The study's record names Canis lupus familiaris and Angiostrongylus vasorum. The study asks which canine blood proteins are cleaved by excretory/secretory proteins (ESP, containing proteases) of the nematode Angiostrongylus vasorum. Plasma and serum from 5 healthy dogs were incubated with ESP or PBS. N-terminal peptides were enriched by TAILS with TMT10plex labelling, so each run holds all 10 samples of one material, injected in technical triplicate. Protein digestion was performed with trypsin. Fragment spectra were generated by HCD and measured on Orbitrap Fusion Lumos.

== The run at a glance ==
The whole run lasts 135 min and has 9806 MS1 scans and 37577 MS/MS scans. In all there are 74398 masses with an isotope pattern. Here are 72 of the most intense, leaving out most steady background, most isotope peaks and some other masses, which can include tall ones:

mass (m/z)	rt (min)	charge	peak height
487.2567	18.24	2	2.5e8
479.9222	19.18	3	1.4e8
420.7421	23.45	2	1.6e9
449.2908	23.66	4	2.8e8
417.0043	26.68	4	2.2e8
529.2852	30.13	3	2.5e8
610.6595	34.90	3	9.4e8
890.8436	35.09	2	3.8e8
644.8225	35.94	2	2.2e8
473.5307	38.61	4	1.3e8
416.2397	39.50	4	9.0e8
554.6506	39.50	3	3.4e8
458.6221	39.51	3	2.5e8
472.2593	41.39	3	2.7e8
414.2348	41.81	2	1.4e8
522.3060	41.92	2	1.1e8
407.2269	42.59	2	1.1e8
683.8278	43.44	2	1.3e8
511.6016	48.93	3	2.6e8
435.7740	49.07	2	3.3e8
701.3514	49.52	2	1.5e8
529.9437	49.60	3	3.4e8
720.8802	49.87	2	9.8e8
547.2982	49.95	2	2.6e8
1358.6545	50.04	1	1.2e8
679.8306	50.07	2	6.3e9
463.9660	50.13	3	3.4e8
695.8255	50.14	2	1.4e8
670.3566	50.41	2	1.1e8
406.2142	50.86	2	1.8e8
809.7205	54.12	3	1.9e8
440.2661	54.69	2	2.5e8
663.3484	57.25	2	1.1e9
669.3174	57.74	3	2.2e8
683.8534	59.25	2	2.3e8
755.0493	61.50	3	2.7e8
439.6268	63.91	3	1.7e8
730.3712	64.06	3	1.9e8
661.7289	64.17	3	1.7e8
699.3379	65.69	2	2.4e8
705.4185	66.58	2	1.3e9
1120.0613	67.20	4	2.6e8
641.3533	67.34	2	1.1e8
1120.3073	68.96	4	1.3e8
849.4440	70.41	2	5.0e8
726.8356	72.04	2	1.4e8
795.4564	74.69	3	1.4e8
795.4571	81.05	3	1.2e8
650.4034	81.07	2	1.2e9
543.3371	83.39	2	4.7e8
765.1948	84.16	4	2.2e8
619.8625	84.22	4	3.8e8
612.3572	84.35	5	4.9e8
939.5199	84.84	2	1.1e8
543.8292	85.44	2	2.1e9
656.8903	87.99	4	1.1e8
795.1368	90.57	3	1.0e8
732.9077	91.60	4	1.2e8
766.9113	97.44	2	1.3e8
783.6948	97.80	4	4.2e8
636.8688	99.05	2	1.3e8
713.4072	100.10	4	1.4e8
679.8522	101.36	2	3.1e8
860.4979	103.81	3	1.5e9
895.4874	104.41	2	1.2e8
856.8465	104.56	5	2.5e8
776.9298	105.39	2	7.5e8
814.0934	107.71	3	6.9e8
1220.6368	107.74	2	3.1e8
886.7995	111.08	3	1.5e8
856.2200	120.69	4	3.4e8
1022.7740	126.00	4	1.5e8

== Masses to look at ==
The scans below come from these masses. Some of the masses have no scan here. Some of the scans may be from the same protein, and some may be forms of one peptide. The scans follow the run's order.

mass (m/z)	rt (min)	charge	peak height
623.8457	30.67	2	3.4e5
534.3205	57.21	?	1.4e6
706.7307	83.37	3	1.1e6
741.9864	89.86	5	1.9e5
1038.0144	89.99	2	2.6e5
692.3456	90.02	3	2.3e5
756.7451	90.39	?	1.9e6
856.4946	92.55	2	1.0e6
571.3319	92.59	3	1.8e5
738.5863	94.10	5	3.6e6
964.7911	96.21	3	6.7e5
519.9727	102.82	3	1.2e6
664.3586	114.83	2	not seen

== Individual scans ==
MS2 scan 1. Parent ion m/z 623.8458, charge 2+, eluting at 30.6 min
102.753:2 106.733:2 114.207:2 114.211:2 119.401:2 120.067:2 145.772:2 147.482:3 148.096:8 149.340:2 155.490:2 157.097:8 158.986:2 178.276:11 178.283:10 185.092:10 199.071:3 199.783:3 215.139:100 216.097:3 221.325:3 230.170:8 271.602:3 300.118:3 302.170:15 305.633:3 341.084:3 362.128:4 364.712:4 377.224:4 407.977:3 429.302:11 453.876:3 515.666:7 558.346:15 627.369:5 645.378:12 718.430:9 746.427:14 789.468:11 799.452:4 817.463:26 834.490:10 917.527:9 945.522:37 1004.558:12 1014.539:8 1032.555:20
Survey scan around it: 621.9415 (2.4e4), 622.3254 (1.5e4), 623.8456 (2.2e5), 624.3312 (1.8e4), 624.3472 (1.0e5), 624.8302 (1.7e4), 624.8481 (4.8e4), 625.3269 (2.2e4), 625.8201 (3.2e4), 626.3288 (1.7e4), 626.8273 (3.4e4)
Assignments: 215.14 -> y2 +PV | 302.17 -> y3 +S | 429.30 -> b2 +AK[TMT6plex] | 558.35 -> b3 +E | 645.38 -> b4 +S | 746.43 -> b5 +T | 817.46 -> b6 +A | 945.52 -> b7 +Q | 1032.56 -> b8 +S | 627.37 -> b4-H2O | 364.71 -> b5-H2O(2+) | 799.45 -> b6-H2O | 1014.54 -> b8-H2O | 718.43 -> a5 | 789.47 -> a6 | 917.53 -> a7 | 1004.56 -> a8 | 157.10 -> int(SP-CO) | 185.09 -> int(SP) | 216.10 -> int(QS) | 230.17 -> intact tag
Putative peptide: AK[TMT6plex]ESTAQSPV, secure, 99%

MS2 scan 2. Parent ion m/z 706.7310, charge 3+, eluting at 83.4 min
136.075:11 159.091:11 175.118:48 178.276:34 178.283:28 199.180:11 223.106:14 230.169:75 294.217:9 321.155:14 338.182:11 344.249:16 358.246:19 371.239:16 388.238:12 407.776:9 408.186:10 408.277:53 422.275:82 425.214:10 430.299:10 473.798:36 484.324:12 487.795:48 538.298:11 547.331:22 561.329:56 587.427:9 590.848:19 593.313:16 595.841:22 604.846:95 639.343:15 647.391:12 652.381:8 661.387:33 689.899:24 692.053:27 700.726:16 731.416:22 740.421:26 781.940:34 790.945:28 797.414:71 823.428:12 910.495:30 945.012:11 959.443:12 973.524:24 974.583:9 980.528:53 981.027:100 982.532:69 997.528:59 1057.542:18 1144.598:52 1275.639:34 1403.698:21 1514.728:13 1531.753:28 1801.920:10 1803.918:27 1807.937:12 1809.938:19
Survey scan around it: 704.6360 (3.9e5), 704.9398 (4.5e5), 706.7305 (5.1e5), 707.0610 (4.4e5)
Assignments: 175.12 -> y1 +R | 338.18 -> y2 +Y | 425.21 -> y3 +S | 538.30 -> y4 +L | 639.34 -> y5 +T | 797.41 -> y7 +GT | 910.50 -> y8 +I | 997.53 -> y9 +S | 1144.60 -> y10 +F | 1275.64 -> y11 +M | 1403.70 -> y12 +Q | 1531.75 -> y13 +Q | 587.43 -> b1 +[TMT6plex]-K[TMT6plex] | 294.22 -> b1(2+) | 358.25 -> b2(2+) +Q | 422.28 -> b3(2+) +Q | 974.58 -> b4 +M | 487.80 -> b4(2+) | 561.33 -> b5(2+) +F | 604.85 -> b6(2+) +S | 661.39 -> b7(2+) +I | 689.90 -> b8(2+) +G | 740.42 -> b9(2+) +T | 790.95 -> b10(2+) +T | 321.16 -> y2-NH3 | 408.19 -> y3-NH3 | 1514.73 -> y13-NH3 | 595.84 -> b6-H2O(2+) | 652.38 -> b7-H2O(2+) | 731.42 -> b9-H2O(2+) | 781.94 -> b10-H2O(2+) | 700.73 -> prec-H2O(3+) | 136.08 -> immonium Y | 230.17 -> intact tag
Putative peptide: [TMT6plex]-K[TMT6plex]QQMFSIGTTLSYR, secure, 99%

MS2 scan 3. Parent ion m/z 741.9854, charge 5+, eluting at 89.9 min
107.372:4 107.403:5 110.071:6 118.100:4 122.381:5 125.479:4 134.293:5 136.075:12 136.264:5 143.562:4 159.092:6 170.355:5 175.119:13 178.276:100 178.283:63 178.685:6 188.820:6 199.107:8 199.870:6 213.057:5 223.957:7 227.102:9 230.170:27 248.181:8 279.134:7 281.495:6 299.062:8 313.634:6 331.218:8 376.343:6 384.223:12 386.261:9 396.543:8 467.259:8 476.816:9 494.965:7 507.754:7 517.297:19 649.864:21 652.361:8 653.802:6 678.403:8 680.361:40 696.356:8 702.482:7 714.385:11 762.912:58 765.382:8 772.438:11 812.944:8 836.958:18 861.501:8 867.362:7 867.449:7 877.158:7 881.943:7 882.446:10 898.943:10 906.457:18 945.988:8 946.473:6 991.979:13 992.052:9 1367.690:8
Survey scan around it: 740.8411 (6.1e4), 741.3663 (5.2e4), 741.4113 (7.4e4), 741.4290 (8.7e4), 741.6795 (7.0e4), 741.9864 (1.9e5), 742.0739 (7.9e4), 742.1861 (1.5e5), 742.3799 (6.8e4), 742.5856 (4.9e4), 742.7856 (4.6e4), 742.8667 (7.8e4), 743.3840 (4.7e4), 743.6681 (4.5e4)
Assignments: 175.12 -> y1 +R | 702.48 -> y4 +LK[TMT6plex]G | 476.82 -> y6(2+) +HI | 649.86 -> y9(2+) +GC[Carbamidomethyl]E | 714.39 -> y10(2+) +E | 762.91 -> y11(2+) +P | 331.22 -> b1 +[TMT6plex]-T | 517.30 -> b2 +W | 680.36 -> b3 +Y | 906.46 -> b5 +PE | 898.94 -> b10(2+) | 991.98 -> b11(2+) +W | 652.36 -> a3 | 110.07 -> immonium H | 136.08 -> immonium Y | 159.09 -> immonium W | 230.17 -> intact tag
Putative peptide: [TMT6plex]-TWYPEM[Oxidation]PK[TMT6plex]C[Carbamidomethyl]EWVVPEGC[Carbamidomethyl]EHILK[TMT6plex]GR via the M+1 peak, probable, 95%

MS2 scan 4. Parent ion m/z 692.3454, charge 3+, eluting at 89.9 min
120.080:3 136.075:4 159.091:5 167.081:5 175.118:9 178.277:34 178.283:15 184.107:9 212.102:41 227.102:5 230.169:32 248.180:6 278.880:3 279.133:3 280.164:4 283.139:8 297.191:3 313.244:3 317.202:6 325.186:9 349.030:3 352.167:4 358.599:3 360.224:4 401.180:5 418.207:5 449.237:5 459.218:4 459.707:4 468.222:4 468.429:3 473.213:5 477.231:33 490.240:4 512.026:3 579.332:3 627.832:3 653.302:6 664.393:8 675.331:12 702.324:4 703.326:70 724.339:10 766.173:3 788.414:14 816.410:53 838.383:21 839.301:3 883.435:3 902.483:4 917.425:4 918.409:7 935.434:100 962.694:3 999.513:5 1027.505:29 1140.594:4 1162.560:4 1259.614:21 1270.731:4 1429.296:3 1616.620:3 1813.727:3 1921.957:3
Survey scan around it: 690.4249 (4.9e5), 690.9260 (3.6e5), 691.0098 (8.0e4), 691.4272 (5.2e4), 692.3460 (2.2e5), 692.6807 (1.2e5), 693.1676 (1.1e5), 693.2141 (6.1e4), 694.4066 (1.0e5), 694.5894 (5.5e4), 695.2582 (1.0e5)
Assignments: 175.12 -> y1 +R | 490.24 -> y3 +WE | 653.30 -> y4 +Y | 724.34 -> y5 +A | 838.38 -> y6 +N | 935.43 -> y7 +P | 468.22 -> y7(2+) | 1162.56 -> y9 +NI | 1259.61 -> y10 +P | 317.20 -> b1 +[TMT6plex]-S | 477.23 -> b2 +C[Carbamidomethyl] | 703.33 -> b4 +PE | 816.41 -> b5 +L | 1027.51 -> b7 +PN | 1140.59 -> b8 +I | 473.21 -> y3-NH3 | 917.43 -> y7-H2O | 918.41 -> y7-NH3 | 459.71 -> y7-NH3(2+) | 459.22 -> b2-H2O | 449.24 -> a2 | 675.33 -> a4 | 788.41 -> a5 | 999.51 -> a7 | 184.11 -> int(PN-CO) | 212.10 -> int(PN) | 227.10 -> int(PE) | 283.14 -> int(PNA) | 325.19 -> int(LPN) | 136.08 -> immonium Y | 159.09 -> immonium W | 230.17 -> intact tag
Putative peptide: [TMT6plex]-SC[Carbamidomethyl]PELPNIPNAYWER, secure, 99%

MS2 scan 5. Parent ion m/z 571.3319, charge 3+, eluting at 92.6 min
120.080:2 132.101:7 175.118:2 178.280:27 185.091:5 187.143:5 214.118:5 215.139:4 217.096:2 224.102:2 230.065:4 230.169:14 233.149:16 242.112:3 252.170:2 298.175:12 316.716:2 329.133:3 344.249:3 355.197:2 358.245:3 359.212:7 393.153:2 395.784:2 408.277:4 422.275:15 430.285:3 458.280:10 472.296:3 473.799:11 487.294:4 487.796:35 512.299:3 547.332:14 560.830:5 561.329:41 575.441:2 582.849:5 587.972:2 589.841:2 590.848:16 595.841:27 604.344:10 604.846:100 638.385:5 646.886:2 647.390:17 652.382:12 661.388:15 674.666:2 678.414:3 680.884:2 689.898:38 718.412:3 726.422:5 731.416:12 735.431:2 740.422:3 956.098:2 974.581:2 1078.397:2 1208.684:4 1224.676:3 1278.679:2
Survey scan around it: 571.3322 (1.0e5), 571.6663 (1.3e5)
Relative to scan 2, the neutral mass is about 406.20 Da lighter. Recurring here: scan 2's b3(2+), b4, b4(2+), b5(2+), b6(2+), b7(2+), b8(2+) and b9(2+). Moved by the same mass: scan 2's y4 to 132.10 (y1 here), y5 to 233.15 (y2 here).
Assignments: 132.10 -> y1 +L | 233.15 -> y2 +T | 358.25 -> b2(2+) +[TMT6plex]-K[TMT6plex]Q | 422.28 -> b3(2+) +Q | 974.58 -> b4 +M | 487.80 -> b4(2+) | 561.33 -> b5(2+) +F | 1208.68 -> b6 +S | 604.85 -> b6(2+) | 661.39 -> b7(2+) +I | 689.90 -> b8(2+) +G | 740.42 -> b9(2+) +T | 215.14 -> y2-H2O | 595.84 -> b6-H2O(2+) | 652.38 -> b7-H2O(2+) | 731.42 -> b9-H2O(2+) | 120.08 -> immonium F | 230.17 -> intact tag
Putative peptide: [TMT6plex]-K[TMT6plex]QQMFSIGTTL, secure, 99%

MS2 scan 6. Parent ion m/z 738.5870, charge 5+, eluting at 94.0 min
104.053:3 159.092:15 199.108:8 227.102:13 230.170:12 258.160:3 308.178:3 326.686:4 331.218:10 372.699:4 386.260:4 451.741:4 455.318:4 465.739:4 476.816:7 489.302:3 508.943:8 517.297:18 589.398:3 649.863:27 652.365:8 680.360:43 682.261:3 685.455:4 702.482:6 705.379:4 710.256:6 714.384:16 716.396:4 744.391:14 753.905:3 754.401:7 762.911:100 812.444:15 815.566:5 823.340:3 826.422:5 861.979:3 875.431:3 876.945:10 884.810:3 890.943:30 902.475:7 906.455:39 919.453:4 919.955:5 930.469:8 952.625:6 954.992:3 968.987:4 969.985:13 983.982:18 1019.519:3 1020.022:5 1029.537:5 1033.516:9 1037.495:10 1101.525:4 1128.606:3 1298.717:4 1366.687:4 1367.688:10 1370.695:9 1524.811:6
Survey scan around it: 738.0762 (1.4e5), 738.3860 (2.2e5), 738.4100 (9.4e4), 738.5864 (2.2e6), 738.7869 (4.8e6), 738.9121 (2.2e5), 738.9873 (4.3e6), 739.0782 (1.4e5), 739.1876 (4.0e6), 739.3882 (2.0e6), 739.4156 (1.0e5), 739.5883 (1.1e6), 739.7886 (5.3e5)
Assignments: 589.40 -> y3 +K[TMT6plex]GR | 702.48 -> y4 +L | 815.57 -> y5 +I | 952.63 -> y6 +H | 476.82 -> y6(2+) | 1298.72 -> y9 +GC[Carbamidomethyl]E | 649.86 -> y9(2+) | 714.38 -> y10(2+) +E | 1524.81 -> y11 +P | 762.91 -> y11(2+) | 508.94 -> y11(3+) | 812.44 -> y12(2+) +V | 861.98 -> y13(2+) +V | 884.81 -> y18(3+) | 331.22 -> b1 +[TMT6plex]-T | 517.30 -> b2 +W | 680.36 -> b3 +Y | 906.46 -> b5 +PE | 1037.50 -> b6 +M | 826.42 -> b9(2+) +PK[TMT6plex]C[Carbamidomethyl] | 890.94 -> b10(2+) +E | 983.98 -> b11(2+) +W | 1033.52 -> b12(2+) +V | 685.46 -> y4-NH3 | 705.38 -> y10-H2O(2+) | 753.91 -> y11-H2O(2+) | 754.40 -> y11-NH3(2+) | 489.30 -> a2 | 652.37 -> a3 | 199.11 -> int(PE-CO) | 227.10 -> int(PE) | 455.32 -> int(PK[TMT6plex]) | 710.26 -> int(PEGC[Carbamidomethyl]EH) | 744.39 -> int(PK[TMT6plex]C[Carbamidomethyl]E) | 930.47 -> int(PK[TMT6plex]C[Carbamidomethyl]EW) | 1029.54 -> int(PK[TMT6plex]C[Carbamidomethyl]EWV) | 104.05 -> immonium M | 159.09 -> immonium W | 230.17 -> intact tag
Putative peptide: [TMT6plex]-TWYPEMPK[TMT6plex]C[Carbamidomethyl]EWVVPEGC[Carbamidomethyl]EHILK[TMT6plex]GR, secure, 99%

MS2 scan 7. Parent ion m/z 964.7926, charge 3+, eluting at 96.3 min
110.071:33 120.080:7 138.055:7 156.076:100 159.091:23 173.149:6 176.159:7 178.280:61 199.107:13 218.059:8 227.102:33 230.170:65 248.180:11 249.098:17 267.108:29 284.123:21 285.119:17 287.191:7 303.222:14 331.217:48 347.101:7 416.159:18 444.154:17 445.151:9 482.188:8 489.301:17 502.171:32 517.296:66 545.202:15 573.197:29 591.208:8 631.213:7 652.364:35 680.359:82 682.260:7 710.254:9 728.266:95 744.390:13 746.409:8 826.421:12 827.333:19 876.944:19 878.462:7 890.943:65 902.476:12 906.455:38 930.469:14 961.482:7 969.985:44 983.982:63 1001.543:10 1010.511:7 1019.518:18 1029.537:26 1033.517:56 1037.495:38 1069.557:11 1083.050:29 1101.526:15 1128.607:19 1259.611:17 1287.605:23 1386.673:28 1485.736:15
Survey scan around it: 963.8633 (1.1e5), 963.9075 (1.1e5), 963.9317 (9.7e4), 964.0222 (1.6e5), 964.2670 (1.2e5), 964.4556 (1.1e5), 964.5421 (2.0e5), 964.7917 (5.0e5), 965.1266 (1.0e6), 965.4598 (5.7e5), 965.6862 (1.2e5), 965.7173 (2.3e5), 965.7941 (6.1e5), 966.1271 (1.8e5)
Against scan 6, this peptide measures about 796.54 Da lighter. The peaks in common include scan 6's b2, b3, b5, b6, b9(2+), b10(2+), b11(2+) and b12(2+). Moved by the same mass: that scan's y6 to 156.08 (y1 here), y9 to 502.17 (y4 here), y11 to 728.27 (y6 here).
Assignments: 156.08 -> y1 +H | 285.12 -> y2 +E | 445.15 -> y3 +C[Carbamidomethyl] | 502.17 -> y4 +G | 631.21 -> y5 +E | 728.27 -> y6 +P | 827.33 -> y7 +V | 331.22 -> b1 +[TMT6plex]-T | 517.30 -> b2 +W | 680.36 -> b3 +Y | 906.46 -> b5 +PE | 1037.50 -> b6 +M | 746.41 -> b8(2+) +PK[TMT6plex] | 826.42 -> b9(2+) +C[Carbamidomethyl] | 890.94 -> b10(2+) +E | 983.98 -> b11(2+) +W | 1033.52 -> b12(2+) +V | 1083.05 -> b13(2+) +V | 267.11 -> y2-H2O | 710.25 -> y6-H2O | 303.22 -> a1 | 489.30 -> a2 | 652.36 -> a3 | 878.46 -> a5 | 199.11 -> int(PE-CO) | 218.06 -> int(GC[Carbamidomethyl]) | 227.10 -> int(PE) | 284.12 -> int(PEG) | 347.10 -> int(EGC[Carbamidomethyl]) | 444.15 -> int(PEGC[Carbamidomethyl]) | 573.20 -> int(PEGC[Carbamidomethyl]E) | 744.39 -> int(PK[TMT6plex]C[Carbamidomethyl]E) | 930.47 -> int(PK[TMT6plex]C[Carbamidomethyl]EW) | 1029.54 -> int(PK[TMT6plex]C[Carbamidomethyl]EWV) | 110.07 -> immonium H | 159.09 -> immonium W | 230.17 -> intact tag
Putative peptide: [TMT6plex]-TWYPEMPK[TMT6plex]C[Carbamidomethyl]EWVVPEGC[Carbamidomethyl]EH, secure, 99%

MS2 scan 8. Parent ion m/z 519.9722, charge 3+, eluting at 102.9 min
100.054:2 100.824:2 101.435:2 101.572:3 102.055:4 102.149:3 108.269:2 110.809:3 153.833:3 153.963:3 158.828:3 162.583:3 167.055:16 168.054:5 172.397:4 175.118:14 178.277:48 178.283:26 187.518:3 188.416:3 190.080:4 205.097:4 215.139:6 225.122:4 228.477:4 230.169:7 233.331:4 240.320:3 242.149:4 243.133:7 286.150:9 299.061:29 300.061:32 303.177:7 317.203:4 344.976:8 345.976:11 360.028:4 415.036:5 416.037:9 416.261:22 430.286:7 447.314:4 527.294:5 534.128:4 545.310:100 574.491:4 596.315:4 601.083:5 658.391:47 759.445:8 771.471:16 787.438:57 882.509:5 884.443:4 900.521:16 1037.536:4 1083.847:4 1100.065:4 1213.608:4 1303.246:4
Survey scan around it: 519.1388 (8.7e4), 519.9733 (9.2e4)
Assignments: 175.12 -> y1 +R | 303.18 -> y2 +Q | 416.26 -> y3 +L | 771.47 -> y6 +LLE | 317.20 -> b1 +[TMT6plex]-S | 430.29 -> b2 +L | 545.31 -> b3 +D | 658.39 -> b4 +I | 787.44 -> b5 +E | 900.52 -> b6 +L | 286.15 -> y2-NH3 | 527.29 -> y4-H2O | 882.51 -> b6-H2O | 759.45 -> a5 | 215.14 -> int(IE-CO) | 225.12 -> int(IE-H2O) | 242.15 -> int(LQ) | 243.13 -> int(IE) | 102.06 -> immonium E | 230.17 -> intact tag
Putative peptide: [TMT6plex]-SLDIELLELQR, secure, 99%

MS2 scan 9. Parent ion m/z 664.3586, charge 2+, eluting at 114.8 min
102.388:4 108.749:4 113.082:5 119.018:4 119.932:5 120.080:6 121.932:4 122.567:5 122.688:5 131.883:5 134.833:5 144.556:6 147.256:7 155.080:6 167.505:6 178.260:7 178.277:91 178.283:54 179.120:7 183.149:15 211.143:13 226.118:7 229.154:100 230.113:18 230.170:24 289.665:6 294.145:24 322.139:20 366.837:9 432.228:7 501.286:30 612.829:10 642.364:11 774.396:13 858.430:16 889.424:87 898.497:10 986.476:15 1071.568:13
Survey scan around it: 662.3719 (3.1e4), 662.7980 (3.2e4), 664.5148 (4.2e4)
Assignments: 229.15 -> y2 +PL | 501.29 -> b3 +[TMT6plex]-GVD | 774.40 -> b5 +WS | 889.42 -> b6 +D | 986.48 -> b7 +P | 211.14 -> y2-H2O | 230.17 -> intact tag
Putative peptide: [TMT6plex]-GVDWSDPLPL, secure, 99%

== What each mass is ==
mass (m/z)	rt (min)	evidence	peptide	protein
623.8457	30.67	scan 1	AK[TMT6plex]ESTAQSPV	a variant or close relative of Complement component 4 binding protein alpha (A0A8C0YYV5)
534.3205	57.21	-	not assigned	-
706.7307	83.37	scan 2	[TMT6plex]-K[TMT6plex]QQMFSIGTTLSYR	Complement component 4 binding protein alpha (A0A8C0YYV5)
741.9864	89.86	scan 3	[TMT6plex]-TWYPEM[Oxidation]PK[TMT6plex]C[Carbamidomethyl]EWVVPEGC[Carbamidomethyl]EHILK[TMT6plex]GR via the M+1 peak	Complement component 4 binding protein alpha (A0A8C0YYV5)
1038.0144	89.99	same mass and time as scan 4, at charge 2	[TMT6plex]-SC[Carbamidomethyl]PELPNIPNAYWER	Complement component 4 binding protein alpha (A0A8C0YYV5)
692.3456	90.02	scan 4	[TMT6plex]-SC[Carbamidomethyl]PELPNIPNAYWER	Complement component 4 binding protein alpha (A0A8C0YYV5)
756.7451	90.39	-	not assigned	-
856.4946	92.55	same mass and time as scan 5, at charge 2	[TMT6plex]-K[TMT6plex]QQMFSIGTTL	Complement component 4 binding protein alpha (A0A8C0YYV5)
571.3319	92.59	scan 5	[TMT6plex]-K[TMT6plex]QQMFSIGTTL	Complement component 4 binding protein alpha (A0A8C0YYV5)
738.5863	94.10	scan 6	[TMT6plex]-TWYPEMPK[TMT6plex]C[Carbamidomethyl]EWVVPEGC[Carbamidomethyl]EHILK[TMT6plex]GR	Complement component 4 binding protein alpha (A0A8C0YYV5)
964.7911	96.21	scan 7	[TMT6plex]-TWYPEMPK[TMT6plex]C[Carbamidomethyl]EWVVPEGC[Carbamidomethyl]EH	Complement component 4 binding protein alpha (A0A8C0YYV5)
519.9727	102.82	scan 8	[TMT6plex]-SLDIELLELQR	Complement component 4 binding protein alpha (A0A8C0YYV5)
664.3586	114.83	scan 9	[TMT6plex]-GVDWSDPLPL	Complement component 4 binding protein alpha (A0A8C0YYV5)

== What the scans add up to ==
- Scans 1, 2, 3, 4, 5, 6, 7, 8 and 9: 8 peptides of Complement component 4 binding protein alpha (LOC100855476, A0A8C0YYV5, Canis lupus) or of its close relatives.